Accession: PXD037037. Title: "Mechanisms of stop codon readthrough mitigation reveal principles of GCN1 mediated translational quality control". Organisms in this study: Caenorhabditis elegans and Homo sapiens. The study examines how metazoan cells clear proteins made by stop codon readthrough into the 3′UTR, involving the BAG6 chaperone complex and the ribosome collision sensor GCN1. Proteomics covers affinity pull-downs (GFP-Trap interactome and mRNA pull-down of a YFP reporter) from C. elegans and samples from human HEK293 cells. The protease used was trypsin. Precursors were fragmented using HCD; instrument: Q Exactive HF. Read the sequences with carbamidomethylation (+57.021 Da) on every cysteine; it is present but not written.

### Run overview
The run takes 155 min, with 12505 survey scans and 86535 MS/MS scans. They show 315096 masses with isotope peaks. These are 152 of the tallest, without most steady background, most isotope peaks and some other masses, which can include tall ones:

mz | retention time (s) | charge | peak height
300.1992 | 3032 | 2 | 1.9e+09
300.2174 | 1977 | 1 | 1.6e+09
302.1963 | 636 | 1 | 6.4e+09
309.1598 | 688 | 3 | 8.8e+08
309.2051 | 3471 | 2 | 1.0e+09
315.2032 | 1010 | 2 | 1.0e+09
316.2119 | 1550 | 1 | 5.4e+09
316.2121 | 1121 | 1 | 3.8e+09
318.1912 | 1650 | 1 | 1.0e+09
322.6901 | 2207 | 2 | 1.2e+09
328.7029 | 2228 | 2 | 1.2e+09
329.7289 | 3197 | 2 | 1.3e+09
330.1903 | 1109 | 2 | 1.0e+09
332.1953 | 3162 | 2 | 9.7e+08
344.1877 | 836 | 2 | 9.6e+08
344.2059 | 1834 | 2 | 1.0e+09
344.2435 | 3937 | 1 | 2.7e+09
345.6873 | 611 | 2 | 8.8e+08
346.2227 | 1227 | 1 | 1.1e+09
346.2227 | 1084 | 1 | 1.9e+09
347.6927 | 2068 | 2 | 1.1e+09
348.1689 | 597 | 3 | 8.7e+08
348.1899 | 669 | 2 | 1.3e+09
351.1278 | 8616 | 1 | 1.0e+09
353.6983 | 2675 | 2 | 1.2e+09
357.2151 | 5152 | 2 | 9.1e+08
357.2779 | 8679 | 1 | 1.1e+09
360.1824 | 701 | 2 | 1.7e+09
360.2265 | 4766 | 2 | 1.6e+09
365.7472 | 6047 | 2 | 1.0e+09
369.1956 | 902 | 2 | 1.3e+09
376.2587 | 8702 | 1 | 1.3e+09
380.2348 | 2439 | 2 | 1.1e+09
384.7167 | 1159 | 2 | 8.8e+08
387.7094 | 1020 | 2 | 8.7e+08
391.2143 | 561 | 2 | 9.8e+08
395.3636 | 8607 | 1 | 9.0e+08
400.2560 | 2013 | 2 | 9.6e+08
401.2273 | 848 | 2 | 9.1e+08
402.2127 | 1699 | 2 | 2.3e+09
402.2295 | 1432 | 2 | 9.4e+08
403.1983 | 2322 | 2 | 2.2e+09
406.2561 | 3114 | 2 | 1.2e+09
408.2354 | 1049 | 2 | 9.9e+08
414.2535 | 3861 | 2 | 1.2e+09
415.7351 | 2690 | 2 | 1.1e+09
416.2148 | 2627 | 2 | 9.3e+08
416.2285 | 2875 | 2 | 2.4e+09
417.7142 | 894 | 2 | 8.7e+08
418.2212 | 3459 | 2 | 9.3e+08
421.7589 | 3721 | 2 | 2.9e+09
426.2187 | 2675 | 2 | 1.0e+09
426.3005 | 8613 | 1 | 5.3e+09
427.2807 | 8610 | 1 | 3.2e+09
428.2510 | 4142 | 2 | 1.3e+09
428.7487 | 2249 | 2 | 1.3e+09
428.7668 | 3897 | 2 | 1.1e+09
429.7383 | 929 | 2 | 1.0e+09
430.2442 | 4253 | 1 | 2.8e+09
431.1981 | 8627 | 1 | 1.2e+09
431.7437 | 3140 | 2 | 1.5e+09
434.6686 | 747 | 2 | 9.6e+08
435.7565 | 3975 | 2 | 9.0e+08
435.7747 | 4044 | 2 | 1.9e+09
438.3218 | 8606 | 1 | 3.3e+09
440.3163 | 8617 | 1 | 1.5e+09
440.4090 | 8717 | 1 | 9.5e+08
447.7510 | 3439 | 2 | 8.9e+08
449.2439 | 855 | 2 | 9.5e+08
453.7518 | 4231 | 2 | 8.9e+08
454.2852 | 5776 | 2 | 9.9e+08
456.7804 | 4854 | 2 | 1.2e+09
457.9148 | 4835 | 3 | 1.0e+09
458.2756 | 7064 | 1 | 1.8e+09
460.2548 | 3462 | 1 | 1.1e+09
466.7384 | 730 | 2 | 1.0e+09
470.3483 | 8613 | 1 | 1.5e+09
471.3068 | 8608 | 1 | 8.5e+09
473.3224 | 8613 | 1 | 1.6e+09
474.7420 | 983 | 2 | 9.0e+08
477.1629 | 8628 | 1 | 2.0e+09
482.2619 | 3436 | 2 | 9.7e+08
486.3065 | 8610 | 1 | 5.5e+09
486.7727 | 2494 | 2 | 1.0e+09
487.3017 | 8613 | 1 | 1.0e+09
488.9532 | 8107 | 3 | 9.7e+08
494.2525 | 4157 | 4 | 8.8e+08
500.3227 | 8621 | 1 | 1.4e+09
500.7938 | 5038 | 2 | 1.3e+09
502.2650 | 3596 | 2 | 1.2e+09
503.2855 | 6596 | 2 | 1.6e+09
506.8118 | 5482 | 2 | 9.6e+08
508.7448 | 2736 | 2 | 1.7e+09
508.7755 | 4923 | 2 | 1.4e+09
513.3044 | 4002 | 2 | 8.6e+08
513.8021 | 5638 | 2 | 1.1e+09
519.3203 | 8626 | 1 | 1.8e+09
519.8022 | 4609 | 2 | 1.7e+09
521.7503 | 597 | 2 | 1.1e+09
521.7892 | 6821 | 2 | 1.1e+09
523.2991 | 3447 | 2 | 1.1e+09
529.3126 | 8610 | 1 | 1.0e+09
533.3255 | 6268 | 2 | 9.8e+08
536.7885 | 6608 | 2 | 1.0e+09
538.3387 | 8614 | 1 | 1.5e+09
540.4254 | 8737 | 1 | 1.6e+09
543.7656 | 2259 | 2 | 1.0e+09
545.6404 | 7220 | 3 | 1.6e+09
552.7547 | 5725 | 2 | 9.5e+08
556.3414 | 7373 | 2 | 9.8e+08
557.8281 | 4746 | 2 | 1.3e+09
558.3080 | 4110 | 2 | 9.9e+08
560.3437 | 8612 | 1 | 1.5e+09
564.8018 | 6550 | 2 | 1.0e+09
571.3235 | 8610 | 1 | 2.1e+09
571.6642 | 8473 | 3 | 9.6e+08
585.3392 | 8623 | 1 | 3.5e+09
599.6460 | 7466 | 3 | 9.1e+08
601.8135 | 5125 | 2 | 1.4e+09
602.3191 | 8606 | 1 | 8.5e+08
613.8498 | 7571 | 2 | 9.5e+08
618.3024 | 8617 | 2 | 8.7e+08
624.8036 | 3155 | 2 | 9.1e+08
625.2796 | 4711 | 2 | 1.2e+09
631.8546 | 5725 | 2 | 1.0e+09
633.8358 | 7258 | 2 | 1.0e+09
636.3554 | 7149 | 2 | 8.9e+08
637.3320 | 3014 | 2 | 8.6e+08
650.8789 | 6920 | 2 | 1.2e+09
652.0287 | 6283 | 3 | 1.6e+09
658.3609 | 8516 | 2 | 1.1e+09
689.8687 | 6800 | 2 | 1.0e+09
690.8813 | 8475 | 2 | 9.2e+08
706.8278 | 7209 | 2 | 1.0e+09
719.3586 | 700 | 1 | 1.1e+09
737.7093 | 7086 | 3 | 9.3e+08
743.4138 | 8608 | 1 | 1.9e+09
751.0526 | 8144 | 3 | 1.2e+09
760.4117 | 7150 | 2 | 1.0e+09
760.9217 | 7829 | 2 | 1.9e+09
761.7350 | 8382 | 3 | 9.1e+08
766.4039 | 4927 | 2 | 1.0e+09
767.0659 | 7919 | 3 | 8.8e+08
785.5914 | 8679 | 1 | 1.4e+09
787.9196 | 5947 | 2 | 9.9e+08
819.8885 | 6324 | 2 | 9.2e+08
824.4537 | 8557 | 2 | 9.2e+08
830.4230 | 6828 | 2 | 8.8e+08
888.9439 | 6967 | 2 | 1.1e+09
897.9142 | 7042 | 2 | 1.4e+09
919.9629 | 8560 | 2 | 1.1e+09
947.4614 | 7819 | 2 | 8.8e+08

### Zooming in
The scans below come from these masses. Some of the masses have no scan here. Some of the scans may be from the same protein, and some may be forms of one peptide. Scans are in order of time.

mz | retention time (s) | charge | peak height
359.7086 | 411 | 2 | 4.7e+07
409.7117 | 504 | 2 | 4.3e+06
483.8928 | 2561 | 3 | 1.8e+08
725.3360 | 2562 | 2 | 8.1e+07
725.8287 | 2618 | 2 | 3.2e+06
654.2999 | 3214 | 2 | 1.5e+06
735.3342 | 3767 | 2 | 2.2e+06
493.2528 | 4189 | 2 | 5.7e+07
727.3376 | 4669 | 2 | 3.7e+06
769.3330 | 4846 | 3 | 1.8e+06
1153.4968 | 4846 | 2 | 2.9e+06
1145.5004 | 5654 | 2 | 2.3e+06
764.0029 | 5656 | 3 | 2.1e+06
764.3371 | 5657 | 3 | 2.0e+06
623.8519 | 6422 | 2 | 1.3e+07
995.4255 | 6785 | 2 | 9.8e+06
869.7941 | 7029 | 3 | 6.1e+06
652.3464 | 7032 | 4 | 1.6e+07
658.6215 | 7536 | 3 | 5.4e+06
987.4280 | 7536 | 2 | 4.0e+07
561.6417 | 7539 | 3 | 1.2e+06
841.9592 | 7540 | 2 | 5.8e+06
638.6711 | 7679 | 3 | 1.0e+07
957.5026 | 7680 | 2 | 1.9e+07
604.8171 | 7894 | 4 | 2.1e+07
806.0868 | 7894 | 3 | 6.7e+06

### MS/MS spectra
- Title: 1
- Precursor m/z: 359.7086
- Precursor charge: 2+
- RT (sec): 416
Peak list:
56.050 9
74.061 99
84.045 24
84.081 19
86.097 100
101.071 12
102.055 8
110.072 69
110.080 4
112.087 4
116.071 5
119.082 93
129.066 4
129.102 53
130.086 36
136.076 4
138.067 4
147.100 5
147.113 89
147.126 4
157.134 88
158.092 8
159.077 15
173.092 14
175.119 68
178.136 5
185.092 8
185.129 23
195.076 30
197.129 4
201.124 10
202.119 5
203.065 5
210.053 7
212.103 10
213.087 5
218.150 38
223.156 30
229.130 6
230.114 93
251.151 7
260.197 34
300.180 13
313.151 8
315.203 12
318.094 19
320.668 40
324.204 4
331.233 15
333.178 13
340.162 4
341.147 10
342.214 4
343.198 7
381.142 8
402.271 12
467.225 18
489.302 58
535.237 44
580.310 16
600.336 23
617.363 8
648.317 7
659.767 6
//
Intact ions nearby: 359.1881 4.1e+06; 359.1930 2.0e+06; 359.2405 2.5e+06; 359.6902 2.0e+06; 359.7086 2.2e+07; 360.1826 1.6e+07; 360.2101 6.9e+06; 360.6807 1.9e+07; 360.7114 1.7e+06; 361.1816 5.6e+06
Top candidate: TQSAAIK, confident
From: Transthyretin-like protein 2 (ttr-2, P34500)
Interpreted peaks: 147.11 [y1 +K]; 260.20 [y2 +I]; 331.23 [y3 +A]; 402.27 [y4 +A]; 489.30 [y5 +S]; 617.36 [y6 +Q]; 230.11 [b2 +TQ]; 129.10 [y1-H2O]; 130.09 [y1-NH3]; 600.34 [y6-NH3]; 300.18 [y6-H2O^2+]; 212.10 [b2-H2O]; 213.09 [b2-NH3]; 74.06 [a1]; 202.12 [a2]; 343.20 [internal-SAAI]; 84.05 [Imm-Q-NH3]; 84.08 [Imm-K-NH3]; 86.10 [Imm-L/I]; 101.07 [Imm-Q]

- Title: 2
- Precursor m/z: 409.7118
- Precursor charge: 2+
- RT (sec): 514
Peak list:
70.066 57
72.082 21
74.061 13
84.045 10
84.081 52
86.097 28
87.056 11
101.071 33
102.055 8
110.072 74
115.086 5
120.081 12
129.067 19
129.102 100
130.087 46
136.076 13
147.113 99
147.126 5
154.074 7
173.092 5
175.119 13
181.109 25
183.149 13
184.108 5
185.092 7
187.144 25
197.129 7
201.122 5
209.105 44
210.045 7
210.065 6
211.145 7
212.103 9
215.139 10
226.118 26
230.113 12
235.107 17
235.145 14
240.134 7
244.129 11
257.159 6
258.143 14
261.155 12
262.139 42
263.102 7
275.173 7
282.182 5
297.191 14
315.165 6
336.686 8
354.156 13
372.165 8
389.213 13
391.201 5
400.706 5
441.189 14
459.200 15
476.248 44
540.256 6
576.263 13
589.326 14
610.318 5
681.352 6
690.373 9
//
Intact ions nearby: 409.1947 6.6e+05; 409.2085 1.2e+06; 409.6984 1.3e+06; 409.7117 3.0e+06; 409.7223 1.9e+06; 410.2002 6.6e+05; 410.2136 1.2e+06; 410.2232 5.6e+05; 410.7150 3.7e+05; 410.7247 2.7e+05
Top candidate: HAYSVNK, confident
From: Single-stranded DNA-binding protein, mitochondrial (mtss-1, P34496)
Interpreted peaks: 147.11 [y1 +K]; 261.16 [y2 +N]; 610.32 [y5 +YSV]; 681.35 [y6 +A]; 209.11 [b2 +HA]; 372.17 [b3 +Y]; 459.20 [b4 +S]; 129.10 [y1-H2O]; 130.09 [y1-NH3]; 244.13 [y2-NH3]; 354.16 [b3-H2O]; 441.19 [b4-H2O]; 540.26 [b5-H2O]; 181.11 [a2]; 400.71 [prec-H2O^2+]; 72.08 [Imm-V]; 84.08 [Imm-K-NH3]; 87.06 [Imm-N]; 110.07 [Imm-H]; 136.08 [Imm-Y]

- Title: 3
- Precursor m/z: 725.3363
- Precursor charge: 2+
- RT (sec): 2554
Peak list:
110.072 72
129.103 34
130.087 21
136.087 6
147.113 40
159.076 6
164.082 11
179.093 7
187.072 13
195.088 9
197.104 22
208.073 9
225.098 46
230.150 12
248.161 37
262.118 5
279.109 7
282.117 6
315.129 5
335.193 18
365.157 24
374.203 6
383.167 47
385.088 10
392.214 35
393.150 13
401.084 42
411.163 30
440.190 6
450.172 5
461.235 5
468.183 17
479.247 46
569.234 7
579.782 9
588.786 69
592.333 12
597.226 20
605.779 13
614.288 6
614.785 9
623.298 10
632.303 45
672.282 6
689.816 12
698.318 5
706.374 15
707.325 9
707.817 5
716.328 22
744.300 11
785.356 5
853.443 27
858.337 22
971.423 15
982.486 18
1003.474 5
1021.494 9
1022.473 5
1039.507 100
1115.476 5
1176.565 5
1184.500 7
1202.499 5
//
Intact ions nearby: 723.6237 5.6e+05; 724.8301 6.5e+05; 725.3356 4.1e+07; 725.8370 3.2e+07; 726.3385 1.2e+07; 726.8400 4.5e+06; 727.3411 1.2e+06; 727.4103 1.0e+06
Top candidate: ADSHGEFNLSGSTK, confident
From: Transthyretin-like protein 2 (ttr-2, P34500)
Interpreted peaks: 147.11 [y1 +K]; 248.16 [y2 +T]; 335.19 [y3 +S]; 392.21 [y4 +G]; 479.25 [y5 +S]; 592.33 [y6 +L]; 706.37 [y7 +N]; 853.44 [y8 +F]; 982.49 [y9 +E]; 1039.51 [y10 +G]; 1176.57 [y11 +H]; 588.79 [y11^2+]; 632.30 [y12^2+ +S]; 689.82 [y13^2+ +D]; 187.07 [b2 +AD]; 411.16 [b4 +SH]; 468.18 [b5 +G]; 597.23 [b6 +E]; 744.30 [b7 +F]; 858.34 [b8 +N]; 971.42 [b9 +L]; 1115.48 [b11 +SG]; 1202.50 [b12 +S]; 129.10 [y1-H2O]; 130.09 [y1-NH3]; 230.15 [y2-H2O]; 374.20 [y4-H2O]; 461.24 [y5-H2O]; 1021.49 [y10-H2O]; 1022.47 [y10-NH3]; 579.78 [y11-H2O^2+]; 623.30 [y12-H2O^2+]; 393.15 [b4-H2O]; 450.17 [b5-H2O]; 1184.50 [b12-H2O]; 159.08 [a2]; 383.17 [a4]; 440.19 [a5]; 569.23 [a6]; 716.33 [prec-H2O^2+]; 195.09 [internal-HG]; 197.10 [internal-SH-CO]; 225.10 [internal-SH]; 262.12 [internal-FN]; 110.07 [Imm-H]

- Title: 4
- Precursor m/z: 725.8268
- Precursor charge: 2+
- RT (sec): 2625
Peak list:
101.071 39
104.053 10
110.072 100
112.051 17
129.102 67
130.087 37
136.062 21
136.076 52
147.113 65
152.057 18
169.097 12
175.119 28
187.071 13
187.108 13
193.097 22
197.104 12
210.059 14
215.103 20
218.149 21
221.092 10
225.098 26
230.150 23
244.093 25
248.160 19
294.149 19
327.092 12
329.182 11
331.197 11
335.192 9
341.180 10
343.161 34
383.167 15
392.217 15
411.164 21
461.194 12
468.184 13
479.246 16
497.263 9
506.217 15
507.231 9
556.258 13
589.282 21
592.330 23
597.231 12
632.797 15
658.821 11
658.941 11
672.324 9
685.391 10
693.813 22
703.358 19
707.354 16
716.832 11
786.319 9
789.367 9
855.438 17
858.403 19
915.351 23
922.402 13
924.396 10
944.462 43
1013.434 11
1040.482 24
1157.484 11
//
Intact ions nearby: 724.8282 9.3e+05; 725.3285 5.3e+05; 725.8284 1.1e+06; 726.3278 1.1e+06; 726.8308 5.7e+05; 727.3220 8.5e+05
Against scan 3, this peptide measures about 0.98 Da heavier. Recurring here: that scan's b5, b6, y1, y2, y3, y4, y5 and y6. Shifted by that mass, divided by the ion's charge: that scan's y7 to 707.35, y10 to 1040.48, y11^2+ to 589.28, y12^2+ to 632.80.
Top candidate: ADSHGEFN[Deamidated]LSGSTK, confident
From: Transthyretin-like protein 2 (ttr-2, P34500)
Interpreted peaks: 147.11 [y1 +K]; 248.16 [y2 +T]; 335.19 [y3 +S]; 392.22 [y4 +G]; 479.25 [y5 +S]; 592.33 [y6 +L]; 707.35 [y7 +N[Deamidated]]; 1040.48 [y10 +GEF]; 589.28 [y11^2+ +H]; 632.80 [y12^2+ +S]; 187.07 [b2 +AD]; 411.16 [b4 +SH]; 468.18 [b5 +G]; 597.23 [b6 +E]; 129.10 [y1-H2O]; 130.09 [y1-NH3]; 230.15 [y2-H2O]; 383.17 [a4]; 716.83 [prec-H2O^2+]; 110.07 [Imm-H]

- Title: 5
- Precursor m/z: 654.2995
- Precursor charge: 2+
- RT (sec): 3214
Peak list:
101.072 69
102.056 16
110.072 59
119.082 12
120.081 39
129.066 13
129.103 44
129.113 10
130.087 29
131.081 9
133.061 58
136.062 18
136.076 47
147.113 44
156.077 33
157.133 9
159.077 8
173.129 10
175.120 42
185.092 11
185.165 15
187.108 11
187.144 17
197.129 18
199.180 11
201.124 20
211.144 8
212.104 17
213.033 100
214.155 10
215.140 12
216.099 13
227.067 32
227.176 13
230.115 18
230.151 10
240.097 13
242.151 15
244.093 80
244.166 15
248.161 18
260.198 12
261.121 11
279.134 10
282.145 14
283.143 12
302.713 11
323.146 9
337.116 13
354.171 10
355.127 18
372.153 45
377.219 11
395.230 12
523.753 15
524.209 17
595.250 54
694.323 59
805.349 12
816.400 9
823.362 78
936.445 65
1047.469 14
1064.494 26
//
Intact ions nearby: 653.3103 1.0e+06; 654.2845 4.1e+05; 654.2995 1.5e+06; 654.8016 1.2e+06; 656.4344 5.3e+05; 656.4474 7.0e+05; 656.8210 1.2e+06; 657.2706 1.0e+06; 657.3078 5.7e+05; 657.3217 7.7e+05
Top candidate: unidentified

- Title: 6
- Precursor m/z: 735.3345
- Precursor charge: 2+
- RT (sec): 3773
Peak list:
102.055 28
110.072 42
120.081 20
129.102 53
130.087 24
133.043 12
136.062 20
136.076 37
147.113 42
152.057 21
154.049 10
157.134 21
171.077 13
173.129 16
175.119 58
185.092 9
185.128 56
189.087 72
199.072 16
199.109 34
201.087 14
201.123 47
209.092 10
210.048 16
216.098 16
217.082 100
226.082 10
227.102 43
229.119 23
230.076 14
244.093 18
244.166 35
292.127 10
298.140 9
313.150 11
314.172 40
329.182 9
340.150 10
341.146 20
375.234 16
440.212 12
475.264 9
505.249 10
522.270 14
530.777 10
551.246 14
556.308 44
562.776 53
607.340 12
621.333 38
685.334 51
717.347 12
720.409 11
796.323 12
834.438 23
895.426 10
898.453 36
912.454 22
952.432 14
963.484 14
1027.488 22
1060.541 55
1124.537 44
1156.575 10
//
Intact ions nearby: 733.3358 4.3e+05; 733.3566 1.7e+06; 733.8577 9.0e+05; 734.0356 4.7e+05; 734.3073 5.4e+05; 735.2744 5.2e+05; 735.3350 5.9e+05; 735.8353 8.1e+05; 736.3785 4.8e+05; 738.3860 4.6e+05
Top candidate: SEEPENVYM[Oxidation]TVR, confident
From: ANK_REP_REGION domain-containing protein (CELE_F26F4.12, Q95QI6)
Interpreted peaks: 175.12 [y1 +R]; 375.23 [y3 +TV]; 522.27 [y4 +M[Oxidation]]; 685.33 [y5 +Y]; 898.45 [y7 +NV]; 1027.49 [y8 +E]; 1124.54 [y9 +P]; 562.78 [y9^2+]; 217.08 [b2 +SE]; 505.25 [y4-NH3]; 621.33 [y5-CH4SO]; 720.41 [y6-CH4SO]; 963.48 [y8-CH4SO]; 1060.54 [y9-CH4SO]; 530.78 [y9-CH4SO^2+]; 199.07 [b2-H2O]; 189.09 [a2]; 341.15 [internal-PEN]; 440.21 [internal-PENV]; 102.06 [Imm-E]; 136.08 [Imm-Y]

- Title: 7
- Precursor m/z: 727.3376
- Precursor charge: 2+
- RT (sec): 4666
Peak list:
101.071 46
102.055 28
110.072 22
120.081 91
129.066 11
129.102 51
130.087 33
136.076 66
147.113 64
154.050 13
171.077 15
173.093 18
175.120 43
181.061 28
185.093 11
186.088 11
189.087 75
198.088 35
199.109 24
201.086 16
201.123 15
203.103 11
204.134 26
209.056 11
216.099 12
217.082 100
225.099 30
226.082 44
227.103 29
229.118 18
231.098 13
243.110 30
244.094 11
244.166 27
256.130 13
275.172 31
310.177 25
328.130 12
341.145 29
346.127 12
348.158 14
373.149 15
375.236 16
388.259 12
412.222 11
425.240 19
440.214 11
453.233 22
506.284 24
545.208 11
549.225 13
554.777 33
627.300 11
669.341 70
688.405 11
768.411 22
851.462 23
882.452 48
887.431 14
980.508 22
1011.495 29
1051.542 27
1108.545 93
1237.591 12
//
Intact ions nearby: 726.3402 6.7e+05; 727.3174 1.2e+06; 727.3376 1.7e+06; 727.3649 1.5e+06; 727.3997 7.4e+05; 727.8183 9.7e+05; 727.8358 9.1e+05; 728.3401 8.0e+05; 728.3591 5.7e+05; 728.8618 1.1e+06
Relative to scan 6, this peptide measures about 15.99 Da lighter. Recurring here: that scan's b2, y1 and y3. Shifted by that mass, divided by the ion's charge: scan 6's y5 to 669.34, y7 to 882.45, y8 to 1011.50, y9 to 1108.55, y9^2+ to 554.78.
Top candidate: SEEPENVYMTVR, confident
From: ANK_REP_REGION domain-containing protein (CELE_F26F4.12, Q95QI6)
Interpreted peaks: 175.12 [y1 +R]; 375.24 [y3 +TV]; 669.34 [y5 +YM]; 768.41 [y6 +V]; 882.45 [y7 +N]; 1011.50 [y8 +E]; 1108.55 [y9 +P]; 554.78 [y9^2+]; 1237.59 [y10 +E]; 217.08 [b2 +SE]; 346.13 [b3 +E]; 189.09 [a2]; 341.15 [internal-PEN]; 440.21 [internal-PENV]; 102.06 [Imm-E]; 136.08 [Imm-Y]

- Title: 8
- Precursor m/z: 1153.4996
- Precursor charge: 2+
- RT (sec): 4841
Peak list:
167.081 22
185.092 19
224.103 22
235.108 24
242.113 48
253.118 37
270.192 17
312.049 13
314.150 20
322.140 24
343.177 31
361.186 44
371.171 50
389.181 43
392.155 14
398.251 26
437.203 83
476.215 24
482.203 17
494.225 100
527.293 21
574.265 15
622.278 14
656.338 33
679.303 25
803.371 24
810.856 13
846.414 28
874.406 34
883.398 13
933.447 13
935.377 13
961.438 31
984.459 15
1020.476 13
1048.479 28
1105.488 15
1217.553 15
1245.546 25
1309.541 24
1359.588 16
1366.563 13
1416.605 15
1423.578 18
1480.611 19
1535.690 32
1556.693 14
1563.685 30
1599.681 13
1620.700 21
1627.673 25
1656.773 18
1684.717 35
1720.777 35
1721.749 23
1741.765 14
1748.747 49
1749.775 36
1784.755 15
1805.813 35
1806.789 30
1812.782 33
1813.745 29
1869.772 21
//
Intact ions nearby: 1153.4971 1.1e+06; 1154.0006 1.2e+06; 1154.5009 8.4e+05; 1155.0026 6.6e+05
Top candidate: RLQEEM[Oxidation]ASSGGM[Oxidation]GGGFGQGPSFS, confident
From: Mitochondrial import inner membrane translocase subunit tim-13 (tin-13, O45319)
Interpreted peaks: 253.12 [y2 +FS]; 437.20 [y4 +PS]; 494.23 [y5 +G]; 622.28 [y6 +Q]; 679.30 [y7 +G]; 883.40 [y9 +GF]; 270.19 [b2 +RL]; 398.25 [b3 +Q]; 527.29 [b4 +E]; 656.34 [b5 +E]; 803.37 [b6 +M[Oxidation]]; 874.41 [b7 +A]; 961.44 [b8 +S]; 1048.48 [b9 +S]; 1105.49 [b10 +G]; 1309.54 [b12 +GM[Oxidation]]; 1366.56 [b13 +G]; 1423.58 [b14 +G]; 1480.61 [b15 +G]; 1627.67 [b16 +F]; 1684.72 [b17 +G]; 1812.78 [b18 +Q]; 1869.77 [b19 +G]; 235.11 [y2-H2O]; 322.14 [y3-H2O]; 476.22 [y5-H2O]; 1245.55 [b12-CH4SO]; 1359.59 [b14-CH4SO]; 1416.61 [b15-CH4SO]; 1563.69 [b16-CH4SO]; 1620.70 [b17-CH4SO]; 846.41 [a7]; 933.45 [a8]; 1020.48 [a9]; 1599.68 [a16]; 1784.76 [a18]; 167.08 [internal-PS-H2O]; 185.09 [internal-PS]; 224.10 [internal-GPS-H2O]; 242.11 [internal-GPS]; 389.18 [internal-GPSF]

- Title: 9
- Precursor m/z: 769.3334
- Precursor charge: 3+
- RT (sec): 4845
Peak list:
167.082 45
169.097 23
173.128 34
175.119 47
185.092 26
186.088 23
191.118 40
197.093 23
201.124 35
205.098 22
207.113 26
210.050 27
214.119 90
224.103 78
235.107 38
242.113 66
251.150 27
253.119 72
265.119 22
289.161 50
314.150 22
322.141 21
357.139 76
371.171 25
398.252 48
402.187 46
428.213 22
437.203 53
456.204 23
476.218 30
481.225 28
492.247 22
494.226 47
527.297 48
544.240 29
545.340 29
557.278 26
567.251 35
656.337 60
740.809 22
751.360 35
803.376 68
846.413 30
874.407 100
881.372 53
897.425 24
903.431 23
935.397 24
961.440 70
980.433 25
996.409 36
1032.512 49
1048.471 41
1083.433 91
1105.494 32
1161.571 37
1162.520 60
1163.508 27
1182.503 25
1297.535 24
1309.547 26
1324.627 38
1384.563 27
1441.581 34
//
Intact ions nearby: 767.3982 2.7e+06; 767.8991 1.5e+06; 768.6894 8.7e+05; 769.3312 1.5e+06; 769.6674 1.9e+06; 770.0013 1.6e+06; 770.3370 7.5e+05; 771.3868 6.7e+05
The same neutral mass as scan 8, in a different charge state and at about the same time. The peaks in common include that scan's b7, b8, b9, b10, b12, y2, y4 and y5.
Top candidate: RLQEEM[Oxidation]ASSGGM[Oxidation]GGGFGQGPSFS, confident
From: Mitochondrial import inner membrane translocase subunit tim-13 (tin-13, O45319)
Interpreted peaks: 253.12 [y2 +FS]; 437.20 [y4 +PS]; 494.23 [y5 +G]; 398.25 [b3 +RLQ]; 527.30 [b4 +E]; 656.34 [b5 +E]; 803.38 [b6 +M[Oxidation]]; 402.19 [b6^2+]; 874.41 [b7 +A]; 961.44 [b8 +S]; 481.23 [b8^2+]; 1048.47 [b9 +S]; 1105.49 [b10 +G]; 1162.52 [b11 +G]; 1309.55 [b12 +M[Oxidation]]; 740.81 [b15^2+ +GGG]; 935.40 [b19^2+]; 235.11 [y2-H2O]; 322.14 [y3-H2O]; 476.22 [y5-H2O]; 191.12 [b3-NH3^2+]; 544.24 [b10-H2O^2+]; 846.41 [a7]; 224.10 [internal-GPS-H2O]; 242.11 [internal-GPS]

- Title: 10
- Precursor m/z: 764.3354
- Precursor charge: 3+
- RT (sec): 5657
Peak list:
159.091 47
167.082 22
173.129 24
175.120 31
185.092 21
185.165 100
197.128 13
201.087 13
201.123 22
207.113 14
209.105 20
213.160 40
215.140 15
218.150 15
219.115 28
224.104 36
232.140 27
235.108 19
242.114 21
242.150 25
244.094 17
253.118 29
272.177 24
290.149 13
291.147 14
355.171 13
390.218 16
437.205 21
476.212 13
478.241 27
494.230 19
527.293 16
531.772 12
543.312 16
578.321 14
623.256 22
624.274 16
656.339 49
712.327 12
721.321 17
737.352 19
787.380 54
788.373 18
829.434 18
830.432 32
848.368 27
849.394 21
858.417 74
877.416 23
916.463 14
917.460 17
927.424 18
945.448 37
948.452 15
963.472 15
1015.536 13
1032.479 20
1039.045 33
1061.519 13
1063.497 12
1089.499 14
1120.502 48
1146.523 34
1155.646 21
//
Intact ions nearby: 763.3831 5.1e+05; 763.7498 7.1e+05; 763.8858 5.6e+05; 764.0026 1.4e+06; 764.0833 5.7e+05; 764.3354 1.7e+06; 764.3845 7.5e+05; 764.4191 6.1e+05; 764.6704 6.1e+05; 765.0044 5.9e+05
Top candidate: RLQEEMASSGGM[Oxidation]GGGFGQGPSFS isolated at M+1, confident
From: Mitochondrial import inner membrane translocase subunit tim-13 (tin-13, O45319)
Interpreted peaks: 253.12 [y2 +FS]; 437.21 [y4 +PS]; 494.23 [y5 +G]; 527.29 [b4]; 656.34 [b5 +E]; 787.38 [b6 +M]; 858.42 [b7 +A]; 945.45 [b8 +S]; 1032.48 [b9 +S]; 1089.50 [b10 +G]; 1146.52 [b11 +G]; 235.11 [y2-H2O]; 476.21 [y5-H2O]; 224.10 [internal-GPS-H2O]; 242.11 [internal-GPS]

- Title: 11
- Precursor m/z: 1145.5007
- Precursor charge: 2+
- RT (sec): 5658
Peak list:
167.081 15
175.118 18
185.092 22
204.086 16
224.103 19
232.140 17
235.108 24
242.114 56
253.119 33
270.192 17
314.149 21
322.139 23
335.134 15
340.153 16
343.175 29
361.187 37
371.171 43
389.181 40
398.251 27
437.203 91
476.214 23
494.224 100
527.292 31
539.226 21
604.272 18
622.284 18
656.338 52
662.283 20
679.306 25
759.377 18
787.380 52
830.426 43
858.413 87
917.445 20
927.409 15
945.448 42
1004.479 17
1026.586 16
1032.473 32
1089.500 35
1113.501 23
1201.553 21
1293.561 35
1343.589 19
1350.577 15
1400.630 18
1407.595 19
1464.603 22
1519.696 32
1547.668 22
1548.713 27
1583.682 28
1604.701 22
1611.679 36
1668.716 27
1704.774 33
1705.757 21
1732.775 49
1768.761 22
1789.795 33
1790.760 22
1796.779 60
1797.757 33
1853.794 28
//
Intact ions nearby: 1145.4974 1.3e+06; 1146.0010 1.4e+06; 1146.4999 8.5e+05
Relative to scan 9, the neutral mass is about 15.99 Da lighter. Shared peaks include that scan's b3, b4, b5, y2, y4 and y5. Moved by the same mass: that scan's b6 to 787.38, b7 to 858.41, b8 to 945.45, b9 to 1032.47, b10 to 1089.50.
Top candidate: RLQEEMASSGGM[Oxidation]GGGFGQGPSFS, confident
From: Mitochondrial import inner membrane translocase subunit tim-13 (tin-13, O45319)
Interpreted peaks: 253.12 [y2 +FS]; 340.15 [y3 +S]; 437.20 [y4 +P]; 494.22 [y5 +G]; 622.28 [y6 +Q]; 679.31 [y7 +G]; 270.19 [b2 +RL]; 398.25 [b3 +Q]; 527.29 [b4 +E]; 656.34 [b5 +E]; 787.38 [b6 +M]; 858.41 [b7 +A]; 945.45 [b8 +S]; 1032.47 [b9 +S]; 1089.50 [b10 +G]; 1293.56 [b12 +GM[Oxidation]]; 1350.58 [b13 +G]; 1407.60 [b14 +G]; 1464.60 [b15 +G]; 1611.68 [b16 +F]; 1668.72 [b17 +G]; 1796.78 [b18 +Q]; 1853.79 [b19 +G]; 927.41 [b19^2+]; 235.11 [y2-H2O]; 322.14 [y3-H2O]; 476.21 [y5-H2O]; 604.27 [y6-H2O]; 662.28 [y7-NH3]; 1400.63 [b15-CH4SO]; 1732.78 [b18-CH4SO]; 1789.80 [b19-CH4SO]; 759.38 [a6]; 917.45 [a8]; 1004.48 [a9]; 1113.50 [prec-CH4SO^2+]; 167.08 [internal-PS-H2O]; 185.09 [internal-PS]; 224.10 [internal-GPS-H2O]; 242.11 [internal-GPS]; 389.18 [internal-GPSF]

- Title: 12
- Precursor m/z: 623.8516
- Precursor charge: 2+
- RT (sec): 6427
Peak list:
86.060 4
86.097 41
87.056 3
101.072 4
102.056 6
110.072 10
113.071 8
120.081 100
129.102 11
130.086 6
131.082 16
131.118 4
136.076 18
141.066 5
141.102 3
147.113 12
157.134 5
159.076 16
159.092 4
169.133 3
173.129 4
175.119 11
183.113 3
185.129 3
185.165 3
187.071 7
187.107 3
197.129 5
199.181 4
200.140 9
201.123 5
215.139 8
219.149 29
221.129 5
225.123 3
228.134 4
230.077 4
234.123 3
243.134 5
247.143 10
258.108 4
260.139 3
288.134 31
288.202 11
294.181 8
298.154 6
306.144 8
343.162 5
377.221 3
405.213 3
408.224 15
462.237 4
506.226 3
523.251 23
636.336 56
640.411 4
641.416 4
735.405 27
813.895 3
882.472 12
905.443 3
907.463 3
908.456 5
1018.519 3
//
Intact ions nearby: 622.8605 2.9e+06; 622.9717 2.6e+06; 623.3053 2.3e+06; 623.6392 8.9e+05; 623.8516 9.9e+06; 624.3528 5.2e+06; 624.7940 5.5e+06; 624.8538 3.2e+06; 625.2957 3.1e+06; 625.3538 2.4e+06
Top candidate: no reliable match

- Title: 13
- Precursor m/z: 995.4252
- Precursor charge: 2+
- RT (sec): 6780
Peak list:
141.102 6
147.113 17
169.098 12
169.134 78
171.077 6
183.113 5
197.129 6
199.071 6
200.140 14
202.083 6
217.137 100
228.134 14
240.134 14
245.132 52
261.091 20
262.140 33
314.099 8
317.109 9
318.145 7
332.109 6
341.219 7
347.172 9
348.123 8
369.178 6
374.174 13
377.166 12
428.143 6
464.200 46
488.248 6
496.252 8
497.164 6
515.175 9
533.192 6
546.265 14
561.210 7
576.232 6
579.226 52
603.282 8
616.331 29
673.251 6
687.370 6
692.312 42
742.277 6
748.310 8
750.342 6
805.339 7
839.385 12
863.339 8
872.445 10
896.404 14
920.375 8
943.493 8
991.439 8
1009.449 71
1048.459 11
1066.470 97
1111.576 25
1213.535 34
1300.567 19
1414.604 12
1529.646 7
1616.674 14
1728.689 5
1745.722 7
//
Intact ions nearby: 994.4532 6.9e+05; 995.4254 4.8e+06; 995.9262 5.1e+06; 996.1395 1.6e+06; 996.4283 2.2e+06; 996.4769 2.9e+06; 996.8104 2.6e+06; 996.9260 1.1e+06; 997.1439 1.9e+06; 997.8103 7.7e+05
Top candidate: LMESDNSFGP[Oxidation]GFLDSDDK, fairly confident
From: Transthyretin-like protein 2 (ttr-2, P34500)
Interpreted peaks: 147.11 [y1 +K]; 262.14 [y2 +D]; 377.17 [y3 +D]; 464.20 [y4 +S]; 579.23 [y5 +D]; 692.31 [y6 +L]; 839.39 [y7 +F]; 896.40 [y8 +G]; 1009.45 [y9 +P[Oxidation]]; 1066.47 [y10 +G]; 1213.54 [y11 +F]; 1300.57 [y12 +S]; 1414.60 [y13 +N]; 1529.65 [y14 +D]; 1616.67 [y15 +S]; 1745.72 [y16 +E]; 245.13 [b2 +LM]; 374.17 [b3 +E]; 576.23 [b5 +SD]; 1728.69 [b16]; 561.21 [y5-H2O]; 991.44 [y9-H2O]; 1048.46 [y10-H2O]; 673.25 [b6-NH3]; 217.14 [a2]; 171.08 [internal-GP[Oxidation]]; 202.08 [internal-NS]; 261.09 [internal-ME]; 314.10 [internal-ESD-H2O]; 317.11 [internal-SDN]; 318.15 [internal-FGP[Oxidation]]; 332.11 [internal-ESD]; 348.12 [internal-MES]

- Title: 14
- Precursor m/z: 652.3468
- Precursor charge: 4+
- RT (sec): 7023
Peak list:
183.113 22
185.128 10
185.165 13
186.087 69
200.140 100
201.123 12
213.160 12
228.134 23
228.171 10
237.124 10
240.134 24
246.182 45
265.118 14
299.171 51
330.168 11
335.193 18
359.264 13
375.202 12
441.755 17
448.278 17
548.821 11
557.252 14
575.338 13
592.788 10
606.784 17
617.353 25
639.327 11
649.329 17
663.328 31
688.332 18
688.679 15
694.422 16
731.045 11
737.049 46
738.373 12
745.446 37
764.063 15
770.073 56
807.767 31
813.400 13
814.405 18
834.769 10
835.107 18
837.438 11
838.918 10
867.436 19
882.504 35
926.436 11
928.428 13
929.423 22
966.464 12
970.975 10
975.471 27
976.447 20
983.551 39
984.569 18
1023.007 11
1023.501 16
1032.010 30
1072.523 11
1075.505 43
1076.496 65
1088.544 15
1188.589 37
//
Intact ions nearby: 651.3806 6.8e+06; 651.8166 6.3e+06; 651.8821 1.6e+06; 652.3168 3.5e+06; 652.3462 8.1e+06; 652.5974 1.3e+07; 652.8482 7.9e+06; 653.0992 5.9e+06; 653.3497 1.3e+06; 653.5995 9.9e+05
Top candidate: NALVLRPDYESDHLTHGISEIVK, confident
From: FErroChelatase-Like (fecl-1, G5EBW5)
Interpreted peaks: 246.18 [y2 +VK]; 359.26 [y3 +I]; 575.34 [y5 +SE]; 745.45 [y7 +GI]; 882.50 [y8 +H]; 441.76 [y8^2+]; 983.55 [y9 +T]; 548.82 [y10^2+ +L]; 617.35 [y11^2+ +H]; 737.05 [y19^3+]; 770.07 [y20^3+ +V]; 807.77 [y21^3+ +L]; 186.09 [b2 +NA]; 299.17 [b3 +L]; 228.17 [y2-H2O]; 330.17 [internal-ISE]

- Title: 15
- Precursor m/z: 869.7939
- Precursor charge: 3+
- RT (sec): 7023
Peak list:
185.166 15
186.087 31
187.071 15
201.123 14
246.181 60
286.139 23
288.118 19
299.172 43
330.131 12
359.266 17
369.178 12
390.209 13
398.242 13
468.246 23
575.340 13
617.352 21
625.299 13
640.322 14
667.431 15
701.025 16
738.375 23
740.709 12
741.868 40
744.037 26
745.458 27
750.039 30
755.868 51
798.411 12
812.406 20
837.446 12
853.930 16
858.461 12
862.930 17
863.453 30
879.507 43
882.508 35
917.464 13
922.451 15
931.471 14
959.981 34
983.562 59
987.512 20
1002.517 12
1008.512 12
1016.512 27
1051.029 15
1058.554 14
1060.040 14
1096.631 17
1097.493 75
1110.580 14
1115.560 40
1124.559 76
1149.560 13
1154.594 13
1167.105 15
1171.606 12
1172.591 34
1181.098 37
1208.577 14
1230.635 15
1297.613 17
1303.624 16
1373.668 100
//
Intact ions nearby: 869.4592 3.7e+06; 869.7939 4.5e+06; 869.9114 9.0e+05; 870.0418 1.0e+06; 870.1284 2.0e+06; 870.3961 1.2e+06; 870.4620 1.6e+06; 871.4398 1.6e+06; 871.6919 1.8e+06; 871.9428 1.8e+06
Top candidate: NALVLRPDYESDHLTHGISEIVK isolated at M+1, confident
From: FErroChelatase-Like (fecl-1, G5EBW5)
Interpreted peaks: 246.18 [y2 +VK]; 359.27 [y3 +I]; 575.34 [y5 +SE]; 745.46 [y7 +GI]; 882.51 [y8 +H]; 983.56 [y9 +T]; 1096.63 [y10 +L]; 617.35 [y11^2+ +H]; 1154.59 [y20^2+]; 186.09 [b2 +NA]; 299.17 [b3 +L]; 398.24 [b4 +V]; 667.43 [b6 +LR]; 879.51 [b8 +PD]; 1171.61 [b10 +YE]; 1373.67 [b12 +SD]; 755.87 [b13^2+ +H]; 812.41 [b14^2+ +L]; 862.93 [b15^2+ +T]; 931.47 [b16^2+ +H]; 959.98 [b17^2+ +G]; 1016.51 [b18^2+ +I]; 1060.04 [b19^2+ +S]; 1124.56 [b20^2+ +E]; 1181.10 [b21^2+ +I]; 1230.64 [b22^2+ +V]; 853.93 [b15-H2O^2+]; 922.45 [b16-H2O^2+]; 1051.03 [b19-H2O^2+]; 1115.56 [b20-H2O^2+]; 1172.59 [b21-NH3^2+]; 863.45 [prec-H2O^3+]; 201.12 [internal-IS]

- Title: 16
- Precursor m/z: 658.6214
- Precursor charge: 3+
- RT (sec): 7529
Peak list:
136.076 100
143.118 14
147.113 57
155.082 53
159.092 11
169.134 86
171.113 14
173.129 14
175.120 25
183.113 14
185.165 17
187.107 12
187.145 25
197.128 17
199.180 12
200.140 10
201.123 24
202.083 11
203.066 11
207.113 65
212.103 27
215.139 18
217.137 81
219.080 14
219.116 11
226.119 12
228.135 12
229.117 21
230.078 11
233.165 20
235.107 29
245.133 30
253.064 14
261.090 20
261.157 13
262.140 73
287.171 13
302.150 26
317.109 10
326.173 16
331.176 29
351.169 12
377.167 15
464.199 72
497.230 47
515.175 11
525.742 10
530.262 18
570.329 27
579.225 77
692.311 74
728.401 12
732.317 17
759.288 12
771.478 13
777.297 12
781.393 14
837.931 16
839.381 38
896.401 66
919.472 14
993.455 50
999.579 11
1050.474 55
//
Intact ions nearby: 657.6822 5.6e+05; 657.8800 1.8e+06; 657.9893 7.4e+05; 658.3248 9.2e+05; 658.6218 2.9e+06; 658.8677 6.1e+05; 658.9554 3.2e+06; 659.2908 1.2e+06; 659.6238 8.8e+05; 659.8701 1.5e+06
Compared with scan 13, the neutral mass is about 15.99 Da lighter. Shared peaks include that scan's y1, y2, y3, y4, y5, y6, y7 and y8. Shifted by that mass: scan 13's y9 to 993.46, y10 to 1050.47.
Top candidate: LMESDNSFGPGFLDSDDK, confident
From: Transthyretin-like protein 2 (ttr-2, P34500)
Interpreted peaks: 147.11 [y1 +K]; 262.14 [y2 +D]; 377.17 [y3 +D]; 464.20 [y4 +S]; 579.23 [y5 +D]; 692.31 [y6 +L]; 839.38 [y7 +F]; 896.40 [y8 +G]; 993.46 [y9 +P]; 497.23 [y9^2+]; 1050.47 [y10 +G]; 525.74 [y10^2+]; 245.13 [b2 +LM]; 217.14 [a2]; 155.08 [internal-GP]; 201.12 [internal-LD-CO]; 202.08 [internal-NS]; 203.07 [internal-SD]; 207.11 [internal-SF-CO]; 212.10 [internal-GPG]; 229.12 [internal-LD]; 230.08 [internal-DN]; 235.11 [internal-SF]; 261.09 [internal-ME]; 302.15 [internal-FGP]; 317.11 [internal-SDN]; 530.26 [internal-PGFLD]

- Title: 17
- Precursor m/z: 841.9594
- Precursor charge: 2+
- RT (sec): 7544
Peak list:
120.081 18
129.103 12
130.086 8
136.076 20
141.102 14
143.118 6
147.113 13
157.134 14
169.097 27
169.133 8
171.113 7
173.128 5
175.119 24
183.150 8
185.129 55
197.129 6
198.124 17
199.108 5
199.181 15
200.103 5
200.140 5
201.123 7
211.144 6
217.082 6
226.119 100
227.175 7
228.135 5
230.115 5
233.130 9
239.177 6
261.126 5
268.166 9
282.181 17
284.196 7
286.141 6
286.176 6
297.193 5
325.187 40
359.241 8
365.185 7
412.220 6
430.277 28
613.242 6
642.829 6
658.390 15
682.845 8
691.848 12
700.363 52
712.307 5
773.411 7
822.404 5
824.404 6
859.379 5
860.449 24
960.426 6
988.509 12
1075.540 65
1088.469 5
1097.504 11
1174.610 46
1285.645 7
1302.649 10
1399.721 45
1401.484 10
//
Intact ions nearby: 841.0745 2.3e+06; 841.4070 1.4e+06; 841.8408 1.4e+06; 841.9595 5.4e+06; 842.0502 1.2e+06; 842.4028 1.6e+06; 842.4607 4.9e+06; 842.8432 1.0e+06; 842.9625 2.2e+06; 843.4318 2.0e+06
Top candidate: IAVPQVSQSDLDAAIR, confident
From: Germinal center kinase 1 (gck-1, H2L099)
Interpreted peaks: 175.12 [y1 +R]; 359.24 [y3 +AI]; 430.28 [y4 +A]; 658.39 [y6 +LD]; 773.41 [y7 +D]; 860.45 [y8 +S]; 988.51 [y9 +Q]; 1075.54 [y10 +S]; 1174.61 [y11 +V]; 1399.72 [y13 +PQ]; 700.36 [y13^2+]; 185.13 [b2 +IA]; 284.20 [b3 +V]; 1285.65 [y12-NH3]; 642.83 [y12-H2O^2+]; 691.85 [y13-NH3^2+]; 157.13 [a2]; 143.12 [internal-AV-CO]; 169.13 [internal-VP-CO]; 171.11 [internal-AV]; 197.13 [internal-VP]; 198.12 [internal-PQ-CO]; 200.14 [internal-QV-CO]; 226.12 [internal-PQ]; 228.14 [internal-QV]; 268.17 [internal-AVP]; 325.19 [internal-VPQ]; 412.22 [internal-PQVS]

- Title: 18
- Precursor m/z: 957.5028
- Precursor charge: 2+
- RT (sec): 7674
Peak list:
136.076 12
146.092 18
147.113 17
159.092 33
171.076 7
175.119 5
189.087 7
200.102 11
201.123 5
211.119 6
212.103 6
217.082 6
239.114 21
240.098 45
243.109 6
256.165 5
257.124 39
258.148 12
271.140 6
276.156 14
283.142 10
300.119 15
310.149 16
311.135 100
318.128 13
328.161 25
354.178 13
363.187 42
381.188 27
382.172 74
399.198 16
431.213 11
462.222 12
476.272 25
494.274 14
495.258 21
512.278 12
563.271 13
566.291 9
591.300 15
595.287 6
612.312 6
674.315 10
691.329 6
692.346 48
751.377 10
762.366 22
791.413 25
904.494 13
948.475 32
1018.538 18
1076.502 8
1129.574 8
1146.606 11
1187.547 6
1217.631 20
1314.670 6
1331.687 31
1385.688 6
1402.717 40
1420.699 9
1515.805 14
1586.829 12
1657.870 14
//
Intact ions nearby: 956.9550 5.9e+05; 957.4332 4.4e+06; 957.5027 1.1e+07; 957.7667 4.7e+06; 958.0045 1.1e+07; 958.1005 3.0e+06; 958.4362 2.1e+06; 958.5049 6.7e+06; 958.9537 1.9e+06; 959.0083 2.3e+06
Top candidate: QQAALANAQNLVTDISEK, confident
From: Mitochondrial import inner membrane translocase subunit tim-13 (tin-13, O45319)
Interpreted peaks: 147.11 [y1 +K]; 276.16 [y2 +E]; 363.19 [y3 +S]; 476.27 [y4 +I]; 591.30 [y5 +D]; 692.35 [y6 +T]; 791.41 [y7 +V]; 904.49 [y8 +L]; 1018.54 [y9 +N]; 1146.61 [y10 +Q]; 1217.63 [y11 +A]; 1331.69 [y12 +N]; 1402.72 [y13 +A]; 1515.81 [y14 +L]; 1586.83 [y15 +A]; 1657.87 [y16 +A]; 257.12 [b2 +QQ]; 328.16 [b3 +A]; 399.20 [b4 +A]; 512.28 [b5 +L]; 258.15 [y2-H2O]; 1129.57 [y10-NH3]; 1314.67 [y12-NH3]; 1385.69 [y13-NH3]; 239.11 [b2-H2O]; 240.10 [b2-NH3]; 310.15 [b3-H2O]; 311.14 [b3-NH3]; 381.19 [b4-H2O]; 382.17 [b4-NH3]; 494.27 [b5-H2O]; 495.26 [b5-NH3]; 566.29 [b6-NH3]; 751.38 [b8-NH3]; 1420.70 [b14-H2O]; 200.10 [internal-QA]; 201.12 [internal-VT]; 217.08 [internal-TD]; 243.11 [internal-QN]; 256.17 [internal-AAL]; 271.14 [internal-QAA]
Probable co-eluting peptide: TSELVYNQESEWAEQQWAQTGEEK, charge 3, m/z 957.43; its peaks: 189.09 [b2]; 318.13 [b3]; 431.21 [b4]; 462.22 [y4]; 563.27 [y5]; 691.33 [y6]; 762.37 [y7]; 1076.50 [y9]

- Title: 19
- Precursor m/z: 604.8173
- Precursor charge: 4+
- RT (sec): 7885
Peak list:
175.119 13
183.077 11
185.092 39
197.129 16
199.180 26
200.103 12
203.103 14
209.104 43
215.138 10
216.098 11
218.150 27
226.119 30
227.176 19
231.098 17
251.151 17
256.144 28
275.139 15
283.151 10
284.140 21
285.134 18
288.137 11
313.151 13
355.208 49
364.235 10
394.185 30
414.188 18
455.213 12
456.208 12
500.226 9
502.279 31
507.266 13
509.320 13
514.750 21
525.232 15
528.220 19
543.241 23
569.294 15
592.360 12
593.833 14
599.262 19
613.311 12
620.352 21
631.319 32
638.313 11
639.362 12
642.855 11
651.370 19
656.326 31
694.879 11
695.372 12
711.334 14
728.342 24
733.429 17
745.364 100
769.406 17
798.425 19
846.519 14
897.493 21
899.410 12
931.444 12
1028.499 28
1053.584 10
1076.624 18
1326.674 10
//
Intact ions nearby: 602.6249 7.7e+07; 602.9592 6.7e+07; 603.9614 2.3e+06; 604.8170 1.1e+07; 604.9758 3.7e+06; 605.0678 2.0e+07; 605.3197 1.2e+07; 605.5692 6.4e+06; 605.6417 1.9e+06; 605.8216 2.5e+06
Top candidate: SPQTEIILLHAGQPWNEFHAK, confident
From: FErroChelatase-Like (fecl-1, G5EBW5)
Interpreted peaks: 218.15 [y2 +AK]; 355.21 [y3 +H]; 502.28 [y4 +F]; 631.32 [y5 +E]; 745.36 [y6 +N]; 931.44 [y7 +W]; 1028.50 [y8 +P]; 514.75 [y8^2+]; 711.33 [y12^2+]; 185.09 [b2 +SP]; 313.15 [b3 +Q]; 543.24 [b5 +TE]; 656.33 [b6 +I]; 769.41 [b7 +I]; 694.88 [b13^2+]; 613.31 [y5-H2O]; 728.34 [y6-NH3]; 525.23 [b5-H2O]; 638.31 [b6-H2O]; 593.83 [b11-NH3^2+]; 199.18 [internal-II-CO]; 203.10 [internal-TE-CO]; 209.10 [internal-HA]; 226.12 [internal-PQ]; 227.18 [internal-II]; 231.10 [internal-TE]; 251.15 [internal-LH]; 256.14 [internal-PW-CO]; 284.14 [internal-PW]; 285.13 [internal-FH]; 364.24 [internal-LLH]; 394.19 [internal-HAGQ]; 456.21 [internal-PQTE]; 528.22 [internal-NEFH]; 569.29 [internal-PQTEI]

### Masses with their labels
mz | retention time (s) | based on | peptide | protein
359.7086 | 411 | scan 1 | TQSAAIK | ttr-2
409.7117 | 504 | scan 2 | HAYSVNK | mtss-1
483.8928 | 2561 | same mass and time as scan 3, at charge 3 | ADSHGEFNLSGSTK | ttr-2
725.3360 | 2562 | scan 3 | ADSHGEFNLSGSTK | ttr-2
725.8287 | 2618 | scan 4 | ADSHGEFN[Deamidated]LSGSTK | ttr-2
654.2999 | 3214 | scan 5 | unknown | -
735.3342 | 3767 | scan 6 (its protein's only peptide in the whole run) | SEEPENVYM[Oxidation]TVR | ANK_REP_REGION domain-containing protein (Q95QI6) (rests on one peptide)
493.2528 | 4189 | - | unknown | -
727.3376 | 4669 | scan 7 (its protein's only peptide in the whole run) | SEEPENVYMTVR | ANK_REP_REGION domain-containing protein (Q95QI6) (rests on one peptide)
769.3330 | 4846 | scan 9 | RLQEEM[Oxidation]ASSGGM[Oxidation]GGGFGQGPSFS | tin-13
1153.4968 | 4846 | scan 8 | RLQEEM[Oxidation]ASSGGM[Oxidation]GGGFGQGPSFS | tin-13
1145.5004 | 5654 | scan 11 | RLQEEMASSGGM[Oxidation]GGGFGQGPSFS | tin-13
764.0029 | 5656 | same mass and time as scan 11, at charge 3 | RLQEEMASSGGM[Oxidation]GGGFGQGPSFS | tin-13
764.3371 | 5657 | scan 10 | RLQEEMASSGGM[Oxidation]GGGFGQGPSFS isolated at M+1 | tin-13
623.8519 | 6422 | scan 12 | unknown | -
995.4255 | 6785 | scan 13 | LMESDNSFGP[Oxidation]GFLDSDDK | ttr-2
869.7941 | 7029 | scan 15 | NALVLRPDYESDHLTHGISEIVK isolated at M+1 | fecl-1
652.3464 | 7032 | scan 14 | NALVLRPDYESDHLTHGISEIVK | fecl-1
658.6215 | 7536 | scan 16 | LMESDNSFGPGFLDSDDK | ttr-2
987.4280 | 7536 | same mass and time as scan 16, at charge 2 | LMESDNSFGPGFLDSDDK | ttr-2
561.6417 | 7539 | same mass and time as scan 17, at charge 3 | IAVPQVSQSDLDAAIR | gck-1
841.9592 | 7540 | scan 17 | IAVPQVSQSDLDAAIR | gck-1
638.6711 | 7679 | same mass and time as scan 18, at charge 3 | QQAALANAQNLVTDISEK | tin-13
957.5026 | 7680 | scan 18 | QQAALANAQNLVTDISEK | tin-13
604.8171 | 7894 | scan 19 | SPQTEIILLHAGQPWNEFHAK | fecl-1
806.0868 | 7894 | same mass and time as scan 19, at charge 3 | SPQTEIILLHAGQPWNEFHAK | fecl-1

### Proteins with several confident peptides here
- Scans 1, 3, 4, 13 and 16: 3 peptides of Transthyretin-like protein 2 (ttr-2, P34500). These scans cover residues 24-30, 47-64 and 70-83 of its 148 residues.
- Scans 8, 9, 10, 11 and 18: 2 peptides of Mitochondrial import inner membrane translocase subunit tim-13 (tin-13, O45319). These scans cover residues 27-44 and 86-108 of its 108 residues.
- Scans 14, 15 and 19: 2 peptides of FErroChelatase-Like (fecl-1, G5EBW5). These scans cover residues 27-47 and 324-346 of its 374 residues.